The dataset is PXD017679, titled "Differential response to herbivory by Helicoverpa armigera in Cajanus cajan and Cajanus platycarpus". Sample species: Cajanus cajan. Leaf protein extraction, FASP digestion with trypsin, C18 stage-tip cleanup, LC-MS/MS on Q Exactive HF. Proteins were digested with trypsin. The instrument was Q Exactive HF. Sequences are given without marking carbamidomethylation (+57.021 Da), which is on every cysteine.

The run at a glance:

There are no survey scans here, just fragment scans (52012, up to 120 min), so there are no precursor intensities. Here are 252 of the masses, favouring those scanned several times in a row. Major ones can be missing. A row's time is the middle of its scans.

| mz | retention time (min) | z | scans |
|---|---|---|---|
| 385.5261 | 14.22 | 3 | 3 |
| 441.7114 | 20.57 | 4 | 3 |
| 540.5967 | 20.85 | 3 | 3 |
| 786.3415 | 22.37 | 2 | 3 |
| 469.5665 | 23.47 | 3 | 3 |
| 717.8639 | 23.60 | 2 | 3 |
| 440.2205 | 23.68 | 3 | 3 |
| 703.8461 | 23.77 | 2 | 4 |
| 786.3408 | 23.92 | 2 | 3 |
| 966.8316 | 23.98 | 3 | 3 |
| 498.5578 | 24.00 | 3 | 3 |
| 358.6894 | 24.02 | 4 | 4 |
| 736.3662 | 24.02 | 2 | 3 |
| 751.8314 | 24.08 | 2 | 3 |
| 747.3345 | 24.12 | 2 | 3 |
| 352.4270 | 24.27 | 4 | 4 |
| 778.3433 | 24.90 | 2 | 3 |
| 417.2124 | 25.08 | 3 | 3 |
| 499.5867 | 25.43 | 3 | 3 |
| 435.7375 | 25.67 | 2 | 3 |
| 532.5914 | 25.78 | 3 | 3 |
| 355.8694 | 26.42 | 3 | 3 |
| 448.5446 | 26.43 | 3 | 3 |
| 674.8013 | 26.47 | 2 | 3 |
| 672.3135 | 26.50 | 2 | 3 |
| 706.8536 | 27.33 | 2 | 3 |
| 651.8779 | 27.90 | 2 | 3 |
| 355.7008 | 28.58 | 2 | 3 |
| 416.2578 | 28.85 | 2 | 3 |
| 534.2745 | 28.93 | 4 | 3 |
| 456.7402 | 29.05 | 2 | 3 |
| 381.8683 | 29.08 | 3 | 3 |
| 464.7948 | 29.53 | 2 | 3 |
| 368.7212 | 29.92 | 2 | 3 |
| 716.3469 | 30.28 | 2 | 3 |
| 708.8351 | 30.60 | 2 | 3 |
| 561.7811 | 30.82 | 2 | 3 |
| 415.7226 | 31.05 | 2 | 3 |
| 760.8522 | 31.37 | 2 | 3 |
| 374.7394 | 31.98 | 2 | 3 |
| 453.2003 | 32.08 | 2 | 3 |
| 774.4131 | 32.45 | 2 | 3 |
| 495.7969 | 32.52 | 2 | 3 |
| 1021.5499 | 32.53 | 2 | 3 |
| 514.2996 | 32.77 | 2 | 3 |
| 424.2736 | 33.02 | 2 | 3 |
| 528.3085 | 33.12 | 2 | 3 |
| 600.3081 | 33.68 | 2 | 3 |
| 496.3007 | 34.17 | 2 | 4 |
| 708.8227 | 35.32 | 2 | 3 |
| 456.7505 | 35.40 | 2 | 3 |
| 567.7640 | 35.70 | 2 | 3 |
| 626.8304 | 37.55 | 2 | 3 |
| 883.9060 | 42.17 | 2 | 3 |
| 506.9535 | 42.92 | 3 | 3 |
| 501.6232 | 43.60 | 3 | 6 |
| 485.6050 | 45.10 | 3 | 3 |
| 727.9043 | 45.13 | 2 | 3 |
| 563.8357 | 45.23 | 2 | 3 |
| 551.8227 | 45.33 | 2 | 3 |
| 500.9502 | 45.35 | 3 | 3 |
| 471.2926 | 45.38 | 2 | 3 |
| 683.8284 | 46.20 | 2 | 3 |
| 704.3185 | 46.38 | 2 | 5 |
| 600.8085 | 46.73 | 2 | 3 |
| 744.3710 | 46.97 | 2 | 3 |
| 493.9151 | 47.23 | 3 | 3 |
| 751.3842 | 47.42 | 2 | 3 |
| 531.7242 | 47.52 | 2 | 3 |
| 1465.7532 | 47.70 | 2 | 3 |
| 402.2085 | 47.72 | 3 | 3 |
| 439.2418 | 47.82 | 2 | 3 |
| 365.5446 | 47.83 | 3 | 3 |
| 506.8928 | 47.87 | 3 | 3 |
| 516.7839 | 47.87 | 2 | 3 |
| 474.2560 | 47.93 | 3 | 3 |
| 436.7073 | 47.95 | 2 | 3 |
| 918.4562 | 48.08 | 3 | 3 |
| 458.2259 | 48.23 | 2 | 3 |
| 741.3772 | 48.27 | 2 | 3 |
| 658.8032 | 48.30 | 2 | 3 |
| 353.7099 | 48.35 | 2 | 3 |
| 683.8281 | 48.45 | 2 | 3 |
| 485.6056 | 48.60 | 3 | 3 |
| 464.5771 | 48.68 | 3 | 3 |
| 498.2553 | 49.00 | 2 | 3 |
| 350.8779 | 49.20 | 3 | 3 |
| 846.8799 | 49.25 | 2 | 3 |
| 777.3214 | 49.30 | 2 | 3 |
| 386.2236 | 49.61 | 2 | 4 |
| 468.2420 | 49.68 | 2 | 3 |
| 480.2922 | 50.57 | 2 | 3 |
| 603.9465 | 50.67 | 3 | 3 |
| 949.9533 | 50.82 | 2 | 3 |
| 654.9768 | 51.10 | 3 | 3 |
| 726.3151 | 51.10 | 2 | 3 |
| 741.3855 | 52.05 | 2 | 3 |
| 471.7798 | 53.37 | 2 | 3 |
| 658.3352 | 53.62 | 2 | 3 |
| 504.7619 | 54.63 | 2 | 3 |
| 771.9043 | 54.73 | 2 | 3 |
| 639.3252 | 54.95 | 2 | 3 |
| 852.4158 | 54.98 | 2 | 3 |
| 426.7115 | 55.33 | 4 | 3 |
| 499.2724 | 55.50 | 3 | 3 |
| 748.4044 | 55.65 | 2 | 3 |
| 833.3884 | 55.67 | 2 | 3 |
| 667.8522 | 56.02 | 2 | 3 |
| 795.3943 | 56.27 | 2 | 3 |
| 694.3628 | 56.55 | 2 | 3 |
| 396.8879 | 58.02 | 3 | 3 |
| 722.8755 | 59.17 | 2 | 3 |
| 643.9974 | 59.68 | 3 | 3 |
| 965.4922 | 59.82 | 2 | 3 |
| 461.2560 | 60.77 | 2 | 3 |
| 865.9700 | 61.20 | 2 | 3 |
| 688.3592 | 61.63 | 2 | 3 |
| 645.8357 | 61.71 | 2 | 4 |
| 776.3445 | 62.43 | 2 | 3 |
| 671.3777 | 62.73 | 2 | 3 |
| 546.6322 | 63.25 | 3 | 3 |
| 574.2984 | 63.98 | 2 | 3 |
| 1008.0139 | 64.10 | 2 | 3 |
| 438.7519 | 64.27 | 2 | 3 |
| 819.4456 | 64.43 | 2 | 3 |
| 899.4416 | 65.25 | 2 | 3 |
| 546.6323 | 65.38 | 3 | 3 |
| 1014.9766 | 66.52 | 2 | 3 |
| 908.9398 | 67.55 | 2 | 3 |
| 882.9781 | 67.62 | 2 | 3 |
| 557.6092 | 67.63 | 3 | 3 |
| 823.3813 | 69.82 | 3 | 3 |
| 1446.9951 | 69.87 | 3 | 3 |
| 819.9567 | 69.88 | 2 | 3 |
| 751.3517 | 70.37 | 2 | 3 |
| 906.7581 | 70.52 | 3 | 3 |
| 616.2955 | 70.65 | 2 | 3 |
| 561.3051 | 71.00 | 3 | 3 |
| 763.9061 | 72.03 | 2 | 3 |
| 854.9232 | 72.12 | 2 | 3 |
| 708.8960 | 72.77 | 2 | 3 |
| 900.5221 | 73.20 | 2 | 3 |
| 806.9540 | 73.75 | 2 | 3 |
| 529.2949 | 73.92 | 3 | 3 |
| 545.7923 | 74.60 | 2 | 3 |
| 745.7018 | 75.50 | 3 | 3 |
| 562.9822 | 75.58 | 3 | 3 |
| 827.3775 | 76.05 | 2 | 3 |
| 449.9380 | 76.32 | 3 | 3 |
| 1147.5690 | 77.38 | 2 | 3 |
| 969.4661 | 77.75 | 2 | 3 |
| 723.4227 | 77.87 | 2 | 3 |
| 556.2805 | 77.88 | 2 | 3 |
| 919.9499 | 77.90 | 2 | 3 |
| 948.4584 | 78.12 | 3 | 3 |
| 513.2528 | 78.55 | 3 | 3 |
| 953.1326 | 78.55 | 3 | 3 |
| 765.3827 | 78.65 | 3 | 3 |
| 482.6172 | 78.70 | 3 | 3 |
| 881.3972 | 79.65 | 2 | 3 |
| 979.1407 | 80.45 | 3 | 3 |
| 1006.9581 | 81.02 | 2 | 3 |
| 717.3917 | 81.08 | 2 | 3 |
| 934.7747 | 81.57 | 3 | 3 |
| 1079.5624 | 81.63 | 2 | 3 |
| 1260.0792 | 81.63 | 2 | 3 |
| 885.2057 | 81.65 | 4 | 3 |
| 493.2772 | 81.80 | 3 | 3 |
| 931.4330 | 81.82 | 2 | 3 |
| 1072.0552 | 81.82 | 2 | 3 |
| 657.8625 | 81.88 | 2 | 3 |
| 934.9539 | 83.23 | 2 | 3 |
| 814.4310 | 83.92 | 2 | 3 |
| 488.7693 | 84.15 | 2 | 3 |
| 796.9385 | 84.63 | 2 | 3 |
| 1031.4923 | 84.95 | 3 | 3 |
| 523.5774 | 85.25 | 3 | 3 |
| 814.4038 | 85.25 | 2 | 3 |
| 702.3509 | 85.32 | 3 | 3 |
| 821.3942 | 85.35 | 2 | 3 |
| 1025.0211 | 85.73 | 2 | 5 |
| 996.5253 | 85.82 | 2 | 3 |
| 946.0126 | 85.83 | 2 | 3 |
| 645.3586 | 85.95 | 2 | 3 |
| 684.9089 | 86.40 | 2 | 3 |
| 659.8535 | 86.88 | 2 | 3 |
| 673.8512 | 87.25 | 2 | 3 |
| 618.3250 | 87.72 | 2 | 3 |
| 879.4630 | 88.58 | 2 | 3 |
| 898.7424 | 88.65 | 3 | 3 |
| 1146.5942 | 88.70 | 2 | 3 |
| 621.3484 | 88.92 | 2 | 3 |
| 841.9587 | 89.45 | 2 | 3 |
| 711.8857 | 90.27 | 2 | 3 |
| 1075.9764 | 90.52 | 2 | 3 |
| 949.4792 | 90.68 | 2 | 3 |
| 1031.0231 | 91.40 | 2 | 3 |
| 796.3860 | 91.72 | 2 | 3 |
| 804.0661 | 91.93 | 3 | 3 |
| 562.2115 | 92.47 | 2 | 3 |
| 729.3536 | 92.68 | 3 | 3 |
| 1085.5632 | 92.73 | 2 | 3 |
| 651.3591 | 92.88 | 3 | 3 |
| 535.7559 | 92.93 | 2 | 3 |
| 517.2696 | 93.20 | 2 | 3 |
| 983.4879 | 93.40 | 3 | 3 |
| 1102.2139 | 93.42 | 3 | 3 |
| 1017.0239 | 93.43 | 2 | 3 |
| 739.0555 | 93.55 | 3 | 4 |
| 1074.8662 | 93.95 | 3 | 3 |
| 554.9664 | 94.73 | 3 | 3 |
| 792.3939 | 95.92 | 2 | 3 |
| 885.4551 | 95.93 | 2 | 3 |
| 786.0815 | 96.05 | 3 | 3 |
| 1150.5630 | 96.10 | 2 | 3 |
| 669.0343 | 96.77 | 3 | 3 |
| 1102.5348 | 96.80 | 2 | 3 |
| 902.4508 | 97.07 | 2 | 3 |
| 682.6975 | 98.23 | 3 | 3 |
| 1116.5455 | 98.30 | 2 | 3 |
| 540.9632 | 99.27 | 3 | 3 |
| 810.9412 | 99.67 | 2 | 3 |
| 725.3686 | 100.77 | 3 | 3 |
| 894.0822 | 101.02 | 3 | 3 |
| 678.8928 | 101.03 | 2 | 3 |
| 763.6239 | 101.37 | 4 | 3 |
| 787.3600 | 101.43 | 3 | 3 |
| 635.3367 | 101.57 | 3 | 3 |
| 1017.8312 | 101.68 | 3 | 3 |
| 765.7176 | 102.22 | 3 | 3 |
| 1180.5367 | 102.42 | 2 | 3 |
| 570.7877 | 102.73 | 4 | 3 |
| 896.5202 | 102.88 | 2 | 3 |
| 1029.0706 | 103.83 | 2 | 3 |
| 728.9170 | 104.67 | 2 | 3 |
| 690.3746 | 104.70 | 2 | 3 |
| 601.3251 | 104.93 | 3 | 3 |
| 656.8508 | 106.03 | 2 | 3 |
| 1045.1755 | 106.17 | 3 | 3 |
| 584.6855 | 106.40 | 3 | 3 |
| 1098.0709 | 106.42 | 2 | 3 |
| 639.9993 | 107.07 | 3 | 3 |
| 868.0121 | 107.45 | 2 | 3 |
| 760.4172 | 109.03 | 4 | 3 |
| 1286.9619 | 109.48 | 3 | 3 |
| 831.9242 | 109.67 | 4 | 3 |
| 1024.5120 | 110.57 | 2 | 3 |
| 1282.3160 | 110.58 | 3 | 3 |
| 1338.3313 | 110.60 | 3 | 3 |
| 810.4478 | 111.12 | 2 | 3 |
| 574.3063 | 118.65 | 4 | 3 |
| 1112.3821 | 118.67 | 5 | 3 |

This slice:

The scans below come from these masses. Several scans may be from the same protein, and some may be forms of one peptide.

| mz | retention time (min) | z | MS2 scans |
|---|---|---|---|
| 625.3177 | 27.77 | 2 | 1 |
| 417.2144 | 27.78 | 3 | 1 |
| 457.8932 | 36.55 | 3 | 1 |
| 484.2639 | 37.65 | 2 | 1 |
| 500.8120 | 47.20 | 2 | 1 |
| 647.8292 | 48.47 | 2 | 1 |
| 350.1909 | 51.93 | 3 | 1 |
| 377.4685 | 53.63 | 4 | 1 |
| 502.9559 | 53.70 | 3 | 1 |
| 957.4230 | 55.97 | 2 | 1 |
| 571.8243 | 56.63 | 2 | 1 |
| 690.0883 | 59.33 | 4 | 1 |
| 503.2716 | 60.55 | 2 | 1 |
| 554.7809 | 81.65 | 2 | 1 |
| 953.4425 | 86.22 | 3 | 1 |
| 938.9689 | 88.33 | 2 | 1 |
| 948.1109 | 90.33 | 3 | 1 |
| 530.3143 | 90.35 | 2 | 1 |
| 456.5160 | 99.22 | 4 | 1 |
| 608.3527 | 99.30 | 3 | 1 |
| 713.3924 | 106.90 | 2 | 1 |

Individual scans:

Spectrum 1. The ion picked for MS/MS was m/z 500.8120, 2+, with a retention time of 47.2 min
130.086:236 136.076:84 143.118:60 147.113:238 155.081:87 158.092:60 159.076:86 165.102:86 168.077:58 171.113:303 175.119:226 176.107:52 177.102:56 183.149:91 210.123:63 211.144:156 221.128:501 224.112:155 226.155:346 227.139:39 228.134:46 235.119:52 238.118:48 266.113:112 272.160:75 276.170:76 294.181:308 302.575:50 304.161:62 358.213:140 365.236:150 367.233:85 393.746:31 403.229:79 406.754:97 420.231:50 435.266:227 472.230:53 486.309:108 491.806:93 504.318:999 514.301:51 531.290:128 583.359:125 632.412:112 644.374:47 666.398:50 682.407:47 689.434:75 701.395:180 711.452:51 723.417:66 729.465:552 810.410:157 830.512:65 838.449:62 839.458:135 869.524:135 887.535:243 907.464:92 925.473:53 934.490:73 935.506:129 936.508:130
Peptide: IGTPKPLFK
Estimated probability: 99%
Runners-up: n/a
Source protein: methionine--tRNA ligase (KK1_021634, A0A151TLV7)
Ions assigned: 147.113 = y1+; 294.181 = y2+; 504.318 = y4+; 632.412 = y5+; 729.465 = y6+; 365.236 = y6++; 830.512 = y7+; 887.535 = y8+; 171.113 = b2+; 272.160 = b3+; 130.086 = y1-NH3+; 276.170 = y2-H2O+; 486.309 = y4-H2O+; 406.754 = y7-H2O++; 869.524 = y8-H2O+; 435.266 = y8-H2O++; 689.434 = b7-H2O+; 143.118 = a2+; 491.806 = precursor-H2O++; 159.076 = GT internal; 183.149 = PL-CO internal; 211.144 = PL internal; 226.155 = PK internal; 358.213 = PLF internal; 583.359 = PKPLF internal

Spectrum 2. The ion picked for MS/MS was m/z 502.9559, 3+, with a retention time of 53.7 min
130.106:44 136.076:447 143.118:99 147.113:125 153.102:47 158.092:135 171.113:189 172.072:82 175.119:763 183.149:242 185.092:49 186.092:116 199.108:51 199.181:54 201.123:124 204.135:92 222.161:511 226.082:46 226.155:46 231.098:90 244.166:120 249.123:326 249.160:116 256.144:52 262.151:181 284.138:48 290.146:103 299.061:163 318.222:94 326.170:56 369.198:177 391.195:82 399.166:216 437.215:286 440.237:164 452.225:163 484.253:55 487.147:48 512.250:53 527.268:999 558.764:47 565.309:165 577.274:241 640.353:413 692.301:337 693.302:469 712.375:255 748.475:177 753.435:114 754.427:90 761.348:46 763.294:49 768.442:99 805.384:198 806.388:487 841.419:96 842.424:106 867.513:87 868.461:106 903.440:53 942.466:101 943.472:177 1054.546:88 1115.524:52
Peptide: VKKPWDIISAGHR
Estimated probability: 99%
Runners-up: n/a
Source protein: methionine--tRNA ligase (KK1_021634, A0A151TLV7)
Ions assigned: 175.119 = y1+; 369.198 = y3+; 440.237 = y4+; 527.268 = y5+; 640.353 = y6+; 753.435 = y7+; 868.461 = y8+; 1054.546 = y9+; 754.427 = b6+; 867.513 = b7+; 158.092 = y1-NH3+; 399.166 = PWD internal; 512.250 = PWDI internal
Looks chimeric with: FENGDTEFKFDR, 3+, precursor 502.23. Ions: 290.146 = y2+; 437.215 = y3+; 565.309 = y4+; 712.375 = y5+; 841.419 = y6+; 942.466 = y7+

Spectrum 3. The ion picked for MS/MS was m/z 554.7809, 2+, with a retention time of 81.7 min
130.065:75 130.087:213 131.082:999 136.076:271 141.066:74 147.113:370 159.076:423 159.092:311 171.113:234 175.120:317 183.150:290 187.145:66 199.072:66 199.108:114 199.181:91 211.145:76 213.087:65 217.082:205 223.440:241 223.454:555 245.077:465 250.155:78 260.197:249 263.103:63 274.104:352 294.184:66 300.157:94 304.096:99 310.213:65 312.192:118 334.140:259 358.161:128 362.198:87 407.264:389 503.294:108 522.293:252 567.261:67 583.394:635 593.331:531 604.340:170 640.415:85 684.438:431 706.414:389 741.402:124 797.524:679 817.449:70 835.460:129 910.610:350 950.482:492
Peptide: SADELADFLK
Estimated probability: 99%
Runners-up: n/a
Source protein: Proline iminopeptidase (KK1_030705, A0A151RYG6)
Ions assigned: 147.113 = y1+; 260.197 = y2+; 407.264 = y3+; 522.293 = y4+; 593.331 = y5+; 706.414 = y6+; 835.460 = y7+; 950.482 = y8+; 159.076 = b2+; 274.104 = b3+; 130.087 = y1-NH3+; 817.449 = y7-H2O+; 141.066 = b2-H2O+; 131.082 = a2+; 217.082 = DE-CO internal; 245.077 = DE internal; 263.103 = DF internal; 300.157 = LAD internal; 334.140 = ADF internal; 358.161 = DEL internal

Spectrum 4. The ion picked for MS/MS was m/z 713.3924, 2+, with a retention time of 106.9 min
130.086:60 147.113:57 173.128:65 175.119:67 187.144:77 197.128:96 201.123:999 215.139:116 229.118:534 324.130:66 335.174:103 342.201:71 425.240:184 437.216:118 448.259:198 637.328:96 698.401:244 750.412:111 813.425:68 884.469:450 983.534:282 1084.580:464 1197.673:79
Peptide: unknown

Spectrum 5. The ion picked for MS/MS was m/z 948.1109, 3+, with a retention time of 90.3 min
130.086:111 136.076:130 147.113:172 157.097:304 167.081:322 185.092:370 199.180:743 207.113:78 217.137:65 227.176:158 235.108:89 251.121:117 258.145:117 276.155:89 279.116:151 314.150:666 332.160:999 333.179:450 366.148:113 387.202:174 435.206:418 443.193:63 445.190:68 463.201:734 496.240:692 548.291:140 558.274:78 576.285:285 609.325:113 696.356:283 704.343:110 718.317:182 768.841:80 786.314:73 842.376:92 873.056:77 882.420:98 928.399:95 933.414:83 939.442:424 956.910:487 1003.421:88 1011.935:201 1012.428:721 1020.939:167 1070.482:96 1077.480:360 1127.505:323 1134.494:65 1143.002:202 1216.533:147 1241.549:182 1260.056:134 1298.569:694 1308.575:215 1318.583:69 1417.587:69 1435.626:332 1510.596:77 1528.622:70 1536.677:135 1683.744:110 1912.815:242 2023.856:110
Peptide: IIPSFMIQGGDFTHGNGMGGESIYGEK
Estimated probability: 99%
Runners-up: n/a
Source protein: Peptidyl-prolyl cis-trans isomerase (KK1_020332, A0A151UA42)
Ions assigned: 147.113 = y1+; 276.155 = y2+; 333.179 = y3+; 496.240 = y4+; 609.325 = y5+; 696.356 = y6+; 882.420 = y8+; 939.442 = y9+; 1070.482 = y10+; 1127.505 = y11+; 1241.549 = y12+; 1298.569 = y13+; 1435.626 = y14+; 718.317 = y14++; 1536.677 = y15+; 768.841 = y15++; 1683.744 = y16+; 842.376 = y16++; 928.399 = y18++; 1912.815 = y19+; 956.910 = y19++; 1020.939 = y20++; 1077.480 = y21++; 1143.002 = y22++; 1216.533 = y23++; 1260.056 = y24++; 1308.575 = y25++; 227.176 = b2+; 130.086 = y1-NH3+; 258.145 = y2-H2O+; 2023.856 = y20-NH3+; 1011.935 = y20-H2O++; 1012.428 = y20-NH3++; 1134.494 = y22-NH3++; 199.180 = a2+; 157.097 = PS-CO internal; 167.081 = PS-H2O internal; 185.092 = PS internal; 207.113 = SF-CO internal; 235.108 = SF internal; 251.121 = FM-CO internal; 279.116 = FM internal; 314.150 = PSF-H2O internal; 332.160 = PSF internal; 366.148 = SFM internal; 463.201 = PSFM internal; 576.285 = PSFMI internal; 704.343 = PSFMIQ internal; 136.076 = immonium Y

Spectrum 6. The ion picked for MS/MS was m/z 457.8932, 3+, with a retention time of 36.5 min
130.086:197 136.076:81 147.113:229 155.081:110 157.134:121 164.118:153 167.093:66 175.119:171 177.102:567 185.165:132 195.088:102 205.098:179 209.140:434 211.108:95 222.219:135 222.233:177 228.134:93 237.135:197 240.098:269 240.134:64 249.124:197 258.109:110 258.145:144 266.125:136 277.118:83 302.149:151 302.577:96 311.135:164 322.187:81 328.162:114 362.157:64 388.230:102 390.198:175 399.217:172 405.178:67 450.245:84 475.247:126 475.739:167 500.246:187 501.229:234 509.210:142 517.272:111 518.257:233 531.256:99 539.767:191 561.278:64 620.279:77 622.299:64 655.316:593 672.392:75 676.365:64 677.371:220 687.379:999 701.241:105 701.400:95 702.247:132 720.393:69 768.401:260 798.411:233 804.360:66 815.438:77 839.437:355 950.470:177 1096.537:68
Peptide: AGFEQAIHQNEK
Estimated probability: 99%
Runners-up: n/a
Source protein: Proline iminopeptidase (KK1_030705, A0A151RYG6)
Ions assigned: 147.113 = y1+; 390.198 = y3+; 518.257 = y4+; 655.316 = y5+; 328.162 = y5++; 768.401 = y6+; 839.437 = y7+; 405.178 = b4+; 130.086 = y1-NH3+; 258.145 = y2-H2O+; 500.246 = y4-H2O+; 501.229 = y4-NH3+; 950.470 = y8-NH3+; 475.247 = y8-H2O++; 475.739 = y8-NH3++; 322.187 = AIH internal; 450.245 = QAIH internal; 509.210 = HQNE internal
Looks chimeric with: VQGLENVR, 2+, precursor 457.76. Ions: 175.119 = y1+; 228.134 = b2+; 388.230 = y3+; 517.272 = y4+; 687.379 = y6+; 815.438 = y7+

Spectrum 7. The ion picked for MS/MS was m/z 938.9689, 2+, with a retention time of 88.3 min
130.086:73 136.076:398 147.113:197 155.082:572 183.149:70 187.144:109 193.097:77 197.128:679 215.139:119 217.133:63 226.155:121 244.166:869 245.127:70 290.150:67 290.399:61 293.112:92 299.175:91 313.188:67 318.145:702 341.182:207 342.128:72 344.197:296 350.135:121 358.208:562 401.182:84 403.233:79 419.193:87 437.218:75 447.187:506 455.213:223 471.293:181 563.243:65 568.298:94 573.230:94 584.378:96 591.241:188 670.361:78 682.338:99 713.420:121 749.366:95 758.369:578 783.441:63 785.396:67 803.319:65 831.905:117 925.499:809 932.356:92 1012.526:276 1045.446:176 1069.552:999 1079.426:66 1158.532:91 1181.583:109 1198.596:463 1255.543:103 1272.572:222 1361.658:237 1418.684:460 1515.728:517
Peptide: ITFPGYEGSPDELLNPK
Estimated probability: 99%
Runners-up: n/a
Source protein: methionine--tRNA ligase (KK1_021634, A0A151TLV7)
Ions assigned: 147.113 = y1+; 244.166 = y2+; 358.208 = y3+; 471.293 = y4+; 584.378 = y5+; 713.420 = y6+; 925.499 = y8+; 1012.526 = y9+; 1069.552 = y10+; 1198.596 = y11+; 1361.658 = y12+; 1418.684 = y13+; 1515.728 = y14+; 758.369 = y14++; 831.905 = y15++; 215.139 = b2+; 130.086 = y1-NH3+; 226.155 = y2-H2O+; 341.182 = y3-NH3+; 749.366 = y14-H2O++; 197.128 = b2-H2O+; 344.197 = b3-H2O+; 187.144 = a2+; 155.082 = PG internal; 217.133 = FP-CO internal; 245.127 = FP internal; 293.112 = YE internal; 318.145 = PGY internal; 342.128 = PDE internal; 350.135 = GYE internal; 447.187 = PGYE internal; 455.213 = PDEL internal; 568.298 = PDELL internal; 591.241 = PGYEGS internal; 682.338 = PDELLN internal; 136.076 = immonium Y

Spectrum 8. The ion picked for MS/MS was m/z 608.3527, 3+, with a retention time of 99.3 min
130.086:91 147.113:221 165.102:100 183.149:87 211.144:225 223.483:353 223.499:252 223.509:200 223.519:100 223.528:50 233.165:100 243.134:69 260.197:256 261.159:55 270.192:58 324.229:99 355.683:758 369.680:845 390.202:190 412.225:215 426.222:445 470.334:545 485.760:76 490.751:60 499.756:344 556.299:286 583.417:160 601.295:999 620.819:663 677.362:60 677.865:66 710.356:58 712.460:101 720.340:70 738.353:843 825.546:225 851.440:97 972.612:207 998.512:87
Peptide: IRDTDHLFLELPLLK
Estimated probability: 99%
Runners-up: n/a
Source protein: methionine--tRNA ligase (KK1_021634, A0A151TLV7)
Ions assigned: 147.113 = y1+; 260.197 = y2+; 470.334 = y4+; 583.417 = y5+; 712.460 = y6+; 825.546 = y7+; 972.612 = y8+; 270.192 = b2+; 601.295 = b5+; 738.353 = b6+; 369.680 = b6++; 851.440 = b7+; 426.222 = b7++; 998.512 = b8+; 499.756 = b8++; 556.299 = b9++; 620.819 = b10++; 677.362 = b11++; 130.086 = y1-NH3+; 720.340 = b6-H2O+; 490.751 = b8-H2O++; 710.356 = a6+; 183.149 = LP-CO internal; 211.144 = LP internal; 233.165 = LF-CO internal; 243.134 = LE internal; 261.159 = LF internal; 324.229 = LPL internal; 390.202 = FLE internal; 677.865 = b11++ iso1

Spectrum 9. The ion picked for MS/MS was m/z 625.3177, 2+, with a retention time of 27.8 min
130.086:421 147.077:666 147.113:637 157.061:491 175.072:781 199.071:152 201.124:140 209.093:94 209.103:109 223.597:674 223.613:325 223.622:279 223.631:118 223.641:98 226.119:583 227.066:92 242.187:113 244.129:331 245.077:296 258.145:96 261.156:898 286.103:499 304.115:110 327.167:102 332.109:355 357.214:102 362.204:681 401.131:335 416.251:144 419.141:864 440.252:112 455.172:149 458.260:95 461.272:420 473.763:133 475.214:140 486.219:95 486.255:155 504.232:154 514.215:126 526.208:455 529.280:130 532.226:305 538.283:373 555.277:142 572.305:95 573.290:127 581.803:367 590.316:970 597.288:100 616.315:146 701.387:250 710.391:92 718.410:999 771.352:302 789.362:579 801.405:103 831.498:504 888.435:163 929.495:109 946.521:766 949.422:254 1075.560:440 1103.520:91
Peptide: SSEDLKEVTNK
Estimated probability: 99%
Runners-up: n/a
Source protein: Peptidyl-prolyl cis-trans isomerase (KK1_020332, A0A151UA42)
Ions assigned: 147.113 = y1+; 261.156 = y2+; 362.204 = y3+; 461.272 = y4+; 590.316 = y5+; 718.410 = y6+; 831.498 = y7+; 416.251 = y7++; 946.521 = y8+; 473.763 = y8++; 1075.560 = y9+; 538.283 = y9++; 581.803 = y10++; 175.072 = b2+; 304.115 = b3+; 419.141 = b4+; 532.226 = b5+; 789.362 = b7+; 888.435 = b8+; 1103.520 = b10+; 130.086 = y1-NH3+; 244.129 = y2-NH3+; 572.305 = y5-H2O+; 573.290 = y5-NH3+; 701.387 = y6-NH3+; 929.495 = y8-NH3+; 529.280 = y9-H2O++; 157.061 = b2-H2O+; 286.103 = b3-H2O+; 401.131 = b4-H2O+; 514.215 = b5-H2O+; 771.352 = b7-H2O+; 147.077 = a2+; 504.232 = a5+; 616.315 = precursor-H2O++; 201.124 = VT internal; 227.066 = ED-H2O internal; 242.187 = LK internal; 245.077 = ED internal; 258.145 = KE internal; 332.109 = SED internal; 357.214 = DLK internal; 458.260 = KEVT internal; 486.255 = EDLK internal

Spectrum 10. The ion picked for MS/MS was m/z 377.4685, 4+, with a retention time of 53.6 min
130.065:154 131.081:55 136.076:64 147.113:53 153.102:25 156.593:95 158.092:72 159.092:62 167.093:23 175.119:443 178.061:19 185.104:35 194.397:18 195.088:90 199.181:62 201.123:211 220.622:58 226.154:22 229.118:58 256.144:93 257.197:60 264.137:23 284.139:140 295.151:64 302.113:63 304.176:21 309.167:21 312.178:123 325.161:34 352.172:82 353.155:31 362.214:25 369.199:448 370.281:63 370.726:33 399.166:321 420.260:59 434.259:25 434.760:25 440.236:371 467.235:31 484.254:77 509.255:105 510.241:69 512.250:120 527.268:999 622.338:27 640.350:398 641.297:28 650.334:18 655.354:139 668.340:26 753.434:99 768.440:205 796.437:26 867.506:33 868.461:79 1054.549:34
Same neutral mass as scan 2, at another charge and at about the same time. The peaks in common include that scan's y1+, y3+, y4+, y5+, y6+, y7+, y8+ and y9+.
Peptide: VKKPWDIISAGHR
Estimated probability: 99%
Runners-up: n/a
Source protein: methionine--tRNA ligase (KK1_021634, A0A151TLV7)
Ions assigned: 175.119 = y1+; 312.178 = y2+; 156.593 = y2++; 369.199 = y3+; 185.104 = y3++; 440.236 = y4+; 220.622 = y4++; 527.268 = y5+; 264.137 = y5++; 640.350 = y6+; 753.434 = y7+; 868.461 = y8+; 1054.549 = y9+; 867.506 = b7+; 434.259 = b7++; 158.092 = y1-NH3+; 295.151 = y2-NH3+; 352.172 = y3-NH3+; 509.255 = y5-H2O+; 510.241 = y5-NH3+; 622.338 = y6-H2O+; 167.093 = GH-CO internal; 195.088 = GH internal; 201.123 = IS internal; 226.154 = KP internal; 229.118 = DI internal; 256.144 = PW-CO internal; 257.197 = KK internal; 284.139 = PW internal; 302.113 = WD internal; 353.155 = SAGH internal; 399.166 = PWD internal; 512.250 = PWDI internal; 159.092 = immonium W; 434.760 = b7++ iso1

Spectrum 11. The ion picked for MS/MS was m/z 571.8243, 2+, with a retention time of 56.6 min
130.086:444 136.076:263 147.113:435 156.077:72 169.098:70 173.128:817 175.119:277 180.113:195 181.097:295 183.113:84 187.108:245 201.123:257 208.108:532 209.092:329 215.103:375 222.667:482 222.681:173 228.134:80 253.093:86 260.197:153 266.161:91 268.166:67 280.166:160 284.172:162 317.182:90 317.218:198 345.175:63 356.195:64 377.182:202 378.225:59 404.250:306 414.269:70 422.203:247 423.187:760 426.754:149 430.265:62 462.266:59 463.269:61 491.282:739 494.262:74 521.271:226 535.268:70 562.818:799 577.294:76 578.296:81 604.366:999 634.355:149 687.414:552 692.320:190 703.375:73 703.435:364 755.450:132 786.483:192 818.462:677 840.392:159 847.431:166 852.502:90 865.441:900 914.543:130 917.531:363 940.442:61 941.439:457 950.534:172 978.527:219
Peptide: QPVDVISSGIK
Estimated probability: 99%
Runners-up: n/a
Source protein: Endoglucanase E1 (KK1_023958, A0A151TKN2)
Ions assigned: 147.113 = y1+; 260.197 = y2+; 317.218 = y3+; 404.250 = y4+; 491.282 = y5+; 604.366 = y6+; 703.435 = y7+; 818.462 = y8+; 917.531 = y9+; 130.086 = y1-NH3+; 208.108 = b2-H2O+; 209.092 = b2-NH3+; 422.203 = b4-H2O+; 423.187 = b4-NH3+; 521.271 = b5-H2O+; 634.355 = b6-H2O+; 865.441 = b9-H2O+; 978.527 = b10-H2O+; 562.818 = precursor-H2O++; 173.128 = IS-CO internal; 183.113 = IS-H2O internal; 187.108 = VD-CO internal; 201.123 = IS internal; 215.103 = VD internal; 345.175 = ISSG internal

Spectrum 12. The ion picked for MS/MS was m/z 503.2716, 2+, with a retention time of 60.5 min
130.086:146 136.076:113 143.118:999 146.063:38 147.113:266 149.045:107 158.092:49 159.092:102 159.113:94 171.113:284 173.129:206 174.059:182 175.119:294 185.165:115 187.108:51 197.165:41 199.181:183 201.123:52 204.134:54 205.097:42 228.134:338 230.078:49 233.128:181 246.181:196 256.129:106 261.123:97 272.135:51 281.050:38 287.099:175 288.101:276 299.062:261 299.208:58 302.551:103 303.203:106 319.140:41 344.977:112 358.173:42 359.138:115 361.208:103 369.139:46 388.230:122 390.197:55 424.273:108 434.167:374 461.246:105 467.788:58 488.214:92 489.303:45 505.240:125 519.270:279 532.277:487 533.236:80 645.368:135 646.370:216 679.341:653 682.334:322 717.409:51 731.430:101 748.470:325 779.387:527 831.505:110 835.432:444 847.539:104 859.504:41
Peptide: GIGVFGNDVK
Estimated probability: 99%
Runners-up: n/a
Source protein: methionine--tRNA ligase (KK1_021634, A0A151TLV7)
Ions assigned: 147.113 = y1+; 246.181 = y2+; 361.208 = y3+; 532.277 = y5+; 679.341 = y6+; 835.432 = y8+; 171.113 = b2+; 228.134 = b3+; 130.086 = y1-NH3+; 143.118 = a2+; 287.099 = GND internal; 319.140 = FGN internal; 434.167 = FGND internal

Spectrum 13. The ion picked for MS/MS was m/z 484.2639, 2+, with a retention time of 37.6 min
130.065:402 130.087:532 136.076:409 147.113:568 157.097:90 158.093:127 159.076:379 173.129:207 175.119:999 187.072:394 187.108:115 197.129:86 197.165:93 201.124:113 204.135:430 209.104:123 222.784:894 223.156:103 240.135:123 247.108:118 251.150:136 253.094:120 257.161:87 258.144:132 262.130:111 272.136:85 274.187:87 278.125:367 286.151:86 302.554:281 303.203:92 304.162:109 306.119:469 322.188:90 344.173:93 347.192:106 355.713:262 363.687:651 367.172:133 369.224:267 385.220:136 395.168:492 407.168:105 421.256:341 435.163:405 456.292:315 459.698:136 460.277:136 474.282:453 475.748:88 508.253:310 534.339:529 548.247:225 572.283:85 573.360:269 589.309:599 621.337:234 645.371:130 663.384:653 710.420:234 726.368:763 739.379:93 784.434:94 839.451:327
Peptide: DAAHILAEK
Estimated probability: 99%
Runners-up: n/a
Source protein: Proline iminopeptidase (KK1_030705, A0A151RYG6)
Ions assigned: 147.113 = y1+; 347.192 = y3+; 460.277 = y4+; 573.360 = y5+; 710.420 = y6+; 355.713 = y6++; 187.072 = b2+; 395.168 = b4+; 508.253 = b5+; 621.337 = b6+; 130.087 = y1-NH3+; 258.144 = y2-H2O+; 159.076 = a2+; 367.172 = a4+; 475.748 = precursor-NH3++; 322.188 = AHI internal

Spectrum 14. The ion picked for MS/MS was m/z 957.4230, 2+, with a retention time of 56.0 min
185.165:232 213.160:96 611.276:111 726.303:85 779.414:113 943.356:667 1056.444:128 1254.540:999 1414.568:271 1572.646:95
Peptide: LVEGTCPTLGCDYDSAR
Estimated probability: 99%
Runners-up: n/a
Source protein: methionine--tRNA ligase (KK1_021634, A0A151TLV7)
Ions assigned: 611.276 = y5+; 726.303 = y6+; 943.356 = y8+; 1056.444 = y9+; 1254.540 = y11+; 1414.568 = y12+; 1572.646 = y14+; 213.160 = b2+; 185.165 = a2+

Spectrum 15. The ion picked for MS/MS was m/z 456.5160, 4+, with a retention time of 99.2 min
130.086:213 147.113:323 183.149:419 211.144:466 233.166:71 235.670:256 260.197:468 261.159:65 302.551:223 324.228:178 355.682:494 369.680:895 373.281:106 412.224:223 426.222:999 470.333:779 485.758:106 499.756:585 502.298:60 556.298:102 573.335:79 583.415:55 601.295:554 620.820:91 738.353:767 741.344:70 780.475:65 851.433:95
The same neutral mass as scan 8, at another charge and at about the same time. The peaks in common include scan 8's b7++, b8++, b9++, b10++, y1+, y2+, y4+ and y5+.
Peptide: IRDTDHLFLELPLLK
Estimated probability: 99%
Runners-up: n/a
Source protein: methionine--tRNA ligase (KK1_021634, A0A151TLV7)
Ions assigned: 147.113 = y1+; 260.197 = y2+; 373.281 = y3+; 470.333 = y4+; 235.670 = y4++; 583.415 = y5+; 601.295 = b5+; 738.353 = b6+; 369.680 = b6++; 851.433 = b7+; 426.222 = b7++; 499.756 = b8++; 556.298 = b9++; 620.820 = b10++; 130.086 = y1-NH3+; 183.149 = LP-CO internal; 211.144 = LP internal; 233.166 = LF-CO internal; 261.159 = LF internal; 324.228 = LPL internal

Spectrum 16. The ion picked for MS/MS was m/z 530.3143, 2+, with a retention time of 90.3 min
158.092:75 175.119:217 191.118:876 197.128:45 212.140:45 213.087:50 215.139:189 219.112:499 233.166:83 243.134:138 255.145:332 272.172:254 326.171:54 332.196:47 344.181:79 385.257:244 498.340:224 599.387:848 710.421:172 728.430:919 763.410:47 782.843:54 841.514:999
Peptide: AFLETLLPR
Estimated probability: 99%
Runners-up: n/a
Source protein: Magnesium transporter (KK1_026345, A0A151SAL5)
Ions assigned: 175.119 = y1+; 272.172 = y2+; 385.257 = y3+; 498.340 = y4+; 599.387 = y5+; 728.430 = y6+; 841.514 = y7+; 219.112 = b2+; 332.196 = b3+; 158.092 = y1-NH3+; 255.145 = y2-NH3+; 710.421 = y6-H2O+; 191.118 = a2+; 197.128 = TL-H2O internal; 215.139 = TL internal; 243.134 = LE internal; 326.171 = LET-H2O internal; 344.181 = LET internal

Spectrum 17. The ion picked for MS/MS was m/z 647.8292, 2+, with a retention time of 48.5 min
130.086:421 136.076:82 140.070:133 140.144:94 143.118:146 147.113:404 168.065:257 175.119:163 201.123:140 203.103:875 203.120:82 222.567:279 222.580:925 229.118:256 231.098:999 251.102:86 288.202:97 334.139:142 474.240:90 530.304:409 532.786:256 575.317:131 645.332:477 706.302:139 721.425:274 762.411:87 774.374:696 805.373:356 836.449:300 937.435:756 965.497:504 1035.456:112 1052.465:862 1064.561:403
Peptide: TEVEDKFDAIK
Estimated probability: 95%
Runners-up: n/a
Source protein: Proline iminopeptidase (KK1_030705, A0A151RYG6)
Ions assigned: 147.113 = y1+; 721.425 = y6+; 836.449 = y7+; 965.497 = y8+; 1064.561 = y9+; 532.786 = y9++; 231.098 = b2+; 1035.456 = b9+; 130.086 = y1-NH3+; 575.317 = y5-H2O+; 474.240 = y8-H2O++; 203.103 = a2+; 201.123 = EV-CO internal; 229.118 = EV internal; 334.139 = FDA internal

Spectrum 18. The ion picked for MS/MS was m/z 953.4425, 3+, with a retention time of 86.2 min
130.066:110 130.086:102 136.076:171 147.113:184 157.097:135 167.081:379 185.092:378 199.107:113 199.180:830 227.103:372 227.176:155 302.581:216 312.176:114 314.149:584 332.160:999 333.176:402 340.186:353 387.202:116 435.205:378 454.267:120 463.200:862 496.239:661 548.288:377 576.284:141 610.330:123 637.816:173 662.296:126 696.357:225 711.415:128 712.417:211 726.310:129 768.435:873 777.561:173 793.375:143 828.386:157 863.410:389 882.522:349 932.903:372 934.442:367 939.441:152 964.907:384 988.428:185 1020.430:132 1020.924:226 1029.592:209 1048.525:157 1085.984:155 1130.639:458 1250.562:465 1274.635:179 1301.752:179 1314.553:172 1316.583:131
Relative to scan 5, this peptide measures about 15.99 Da heavier. Recurring here: scan 5's b2+, y1+, y3+, y4+, y6+ and y9+. Moved by the same mass, divided by the ion's charge: scan 5's y13+ to 1314.553, y14++ to 726.310, y19++ to 964.907, y25++ to 1316.583.
Peptide: IIPSFMIQGGDFTHGNGM(+15.99)GGESIYGEK
Estimated probability: 90%
Runners-up: n/a
Source protein: Peptidyl-prolyl cis-trans isomerase (KK1_020332, A0A151UA42)
Ions assigned: 147.113 = y1+; 333.176 = y3+; 496.239 = y4+; 696.357 = y6+; 939.441 = y9+; 1314.553 = y13+; 726.310 = y14++; 964.907 = y19++; 1316.583 = y25++; 227.176 = b2+; 130.086 = y1-NH3+; 130.066 = y2-NH3++; 1250.562 = y13-CH4SO+; 932.903 = y19-CH4SO++; 1020.430 = y20-NH3++; 199.180 = a2+; 314.149 = PSF-H2O internal; 332.160 = PSF internal; 463.200 = PSFM internal; 576.284 = PSFMI internal; 136.076 = immonium Y; 1020.924 = y20-NH3++ iso1

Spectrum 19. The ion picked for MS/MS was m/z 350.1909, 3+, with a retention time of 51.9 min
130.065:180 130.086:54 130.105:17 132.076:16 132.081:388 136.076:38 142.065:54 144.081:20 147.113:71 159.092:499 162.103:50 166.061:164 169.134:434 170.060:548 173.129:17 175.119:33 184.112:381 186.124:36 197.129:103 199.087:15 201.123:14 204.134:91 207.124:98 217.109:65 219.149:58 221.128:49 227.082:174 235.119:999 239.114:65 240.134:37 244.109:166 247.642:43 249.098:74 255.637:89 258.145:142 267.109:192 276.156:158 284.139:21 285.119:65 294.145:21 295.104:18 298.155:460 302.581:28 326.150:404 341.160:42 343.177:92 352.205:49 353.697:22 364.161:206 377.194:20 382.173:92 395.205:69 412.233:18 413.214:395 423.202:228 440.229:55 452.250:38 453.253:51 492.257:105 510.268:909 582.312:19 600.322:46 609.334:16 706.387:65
Peptide: WGVPVPHEK
Estimated probability: 99%
Runners-up: n/a
Source protein: methionine--tRNA ligase (KK1_021634, A0A151TLV7)
Ions assigned: 147.113 = y1+; 276.156 = y2+; 413.214 = y3+; 510.268 = y4+; 255.637 = y4++; 609.334 = y5+; 706.387 = y6+; 353.697 = y6++; 244.109 = b2+; 343.177 = b3+; 440.229 = b4+; 130.086 = y1-NH3+; 258.145 = y2-H2O+; 395.205 = y3-H2O+; 492.257 = y4-H2O+; 412.233 = a4+; 364.161 = PHE internal; 159.092 = immonium W

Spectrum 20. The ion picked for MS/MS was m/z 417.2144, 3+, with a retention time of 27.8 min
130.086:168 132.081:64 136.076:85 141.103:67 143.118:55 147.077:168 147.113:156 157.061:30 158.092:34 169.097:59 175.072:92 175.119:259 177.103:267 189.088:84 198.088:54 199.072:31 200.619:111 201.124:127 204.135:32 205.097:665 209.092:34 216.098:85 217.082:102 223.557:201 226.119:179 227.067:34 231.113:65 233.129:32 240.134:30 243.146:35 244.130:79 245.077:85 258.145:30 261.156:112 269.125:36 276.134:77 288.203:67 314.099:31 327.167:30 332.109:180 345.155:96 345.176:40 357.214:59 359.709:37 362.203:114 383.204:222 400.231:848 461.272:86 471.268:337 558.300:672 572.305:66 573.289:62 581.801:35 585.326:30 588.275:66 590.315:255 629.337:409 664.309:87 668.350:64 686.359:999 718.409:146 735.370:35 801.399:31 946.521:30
Same neutral mass as scan 9, in a different charge state and at about the same time. Shared peaks include that scan's y1+, y2+, y3+, y4+, y5+, y6+, y8+ and y10++.
Peptide: SSEDLKEVTNK
Estimated probability: 99%
Runners-up: n/a
Source protein: Peptidyl-prolyl cis-trans isomerase (KK1_020332, A0A151UA42)
Ions assigned: 147.113 = y1+; 261.156 = y2+; 362.203 = y3+; 461.272 = y4+; 590.315 = y5+; 718.409 = y6+; 359.709 = y6++; 946.521 = y8+; 581.801 = y10++; 175.072 = b2+; 130.086 = y1-NH3+; 243.146 = y2-H2O+; 244.130 = y2-NH3+; 345.176 = y3-NH3+; 572.305 = y5-H2O+; 573.289 = y5-NH3+; 157.061 = b2-H2O+; 147.077 = a2+

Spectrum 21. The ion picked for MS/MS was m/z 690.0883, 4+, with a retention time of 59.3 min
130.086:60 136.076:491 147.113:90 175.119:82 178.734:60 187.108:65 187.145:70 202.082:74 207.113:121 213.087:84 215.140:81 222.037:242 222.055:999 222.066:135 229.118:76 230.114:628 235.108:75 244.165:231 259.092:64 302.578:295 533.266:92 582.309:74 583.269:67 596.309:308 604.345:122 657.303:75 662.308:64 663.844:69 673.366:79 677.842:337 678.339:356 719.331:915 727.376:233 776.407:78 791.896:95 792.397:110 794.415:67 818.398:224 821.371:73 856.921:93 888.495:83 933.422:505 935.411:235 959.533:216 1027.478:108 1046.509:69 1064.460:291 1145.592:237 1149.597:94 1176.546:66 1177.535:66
Peptide: KAQKHPDADSLYVEEIDVGEEQTR
Estimated probability: 90%
Runners-up: n/a
Source protein: methionine--tRNA ligase (KK1_021634, A0A151TLV7)
Ions assigned: 175.119 = y1+; 533.266 = y4+; 662.308 = y5+; 719.331 = y6+; 818.398 = y7+; 933.422 = y8+; 1046.509 = y9+; 596.309 = b11++; 677.842 = b12++; 727.376 = b13++; 791.896 = b14++; 136.076 = immonium Y; 678.339 = b12++ iso1; 792.397 = b14++ iso1

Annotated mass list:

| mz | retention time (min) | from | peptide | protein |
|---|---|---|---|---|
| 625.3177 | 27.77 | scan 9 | SSEDLKEVTNK | Peptidyl-prolyl cis-trans isomerase (A0A151UA42) |
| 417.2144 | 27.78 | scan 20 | SSEDLKEVTNK | Peptidyl-prolyl cis-trans isomerase (A0A151UA42) |
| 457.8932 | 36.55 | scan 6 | AGFEQAIHQNEK | Proline iminopeptidase (A0A151RYG6) |
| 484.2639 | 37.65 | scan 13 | DAAHILAEK | Proline iminopeptidase (A0A151RYG6) |
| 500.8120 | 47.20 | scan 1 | IGTPKPLFK | methionine--tRNA ligase (A0A151TLV7) |
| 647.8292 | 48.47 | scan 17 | TEVEDKFDAIK | Proline iminopeptidase (A0A151RYG6) |
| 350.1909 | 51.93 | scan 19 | WGVPVPHEK | methionine--tRNA ligase (A0A151TLV7) |
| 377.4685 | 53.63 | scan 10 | VKKPWDIISAGHR | methionine--tRNA ligase (A0A151TLV7) |
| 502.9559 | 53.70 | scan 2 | VKKPWDIISAGHR | methionine--tRNA ligase (A0A151TLV7) |
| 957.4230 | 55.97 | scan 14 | LVEGTCPTLGCDYDSAR | methionine--tRNA ligase (A0A151TLV7) |
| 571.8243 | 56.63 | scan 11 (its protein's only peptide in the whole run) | QPVDVISSGIK | Endoglucanase E1 (A0A151TKN2) (rests on one peptide) |
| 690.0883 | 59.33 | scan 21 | KAQKHPDADSLYVEEIDVGEEQTR | methionine--tRNA ligase (A0A151TLV7) |
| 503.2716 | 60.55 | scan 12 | GIGVFGNDVK | methionine--tRNA ligase (A0A151TLV7) |
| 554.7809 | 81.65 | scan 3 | SADELADFLK | Proline iminopeptidase (A0A151RYG6) |
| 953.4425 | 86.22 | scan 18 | IIPSFMIQGGDFTHGNGM(+15.99)GGESIYGEK | Peptidyl-prolyl cis-trans isomerase (A0A151UA42) |
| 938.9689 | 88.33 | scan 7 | ITFPGYEGSPDELLNPK | methionine--tRNA ligase (A0A151TLV7) |
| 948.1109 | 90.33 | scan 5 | IIPSFMIQGGDFTHGNGMGGESIYGEK | Peptidyl-prolyl cis-trans isomerase (A0A151UA42) |
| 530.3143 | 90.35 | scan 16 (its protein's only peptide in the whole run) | AFLETLLPR | Magnesium transporter (A0A151SAL5) (rests on one peptide) |
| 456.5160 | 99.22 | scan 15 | IRDTDHLFLELPLLK | methionine--tRNA ligase (A0A151TLV7) |
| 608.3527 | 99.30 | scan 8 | IRDTDHLFLELPLLK | methionine--tRNA ligase (A0A151TLV7) |
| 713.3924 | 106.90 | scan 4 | not assigned | - |

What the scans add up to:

- Scans 1, 2, 7, 8, 10, 12, 14, 15, 19 and 21: 8 peptides of methionine--tRNA ligase (KK1_021634, A0A151TLV7). These scans cover residues 152-168, 198-212, 255-263, 353-362, 552-573, 654-677 and 743-759 of its 803 residues.
- Scans 3, 6, 13 and 17: 4 peptides of Proline iminopeptidase (KK1_030705, A0A151RYG6). These scans cover residues 180-189, 261-272, 392-402 and 433-441 of its 521 residues.
- Scans 5, 9, 18 and 20: 2 peptides of Peptidyl-prolyl cis-trans isomerase (KK1_020332, A0A151UA42). These scans cover residues 26-36 and 94-120 of its 204 residues.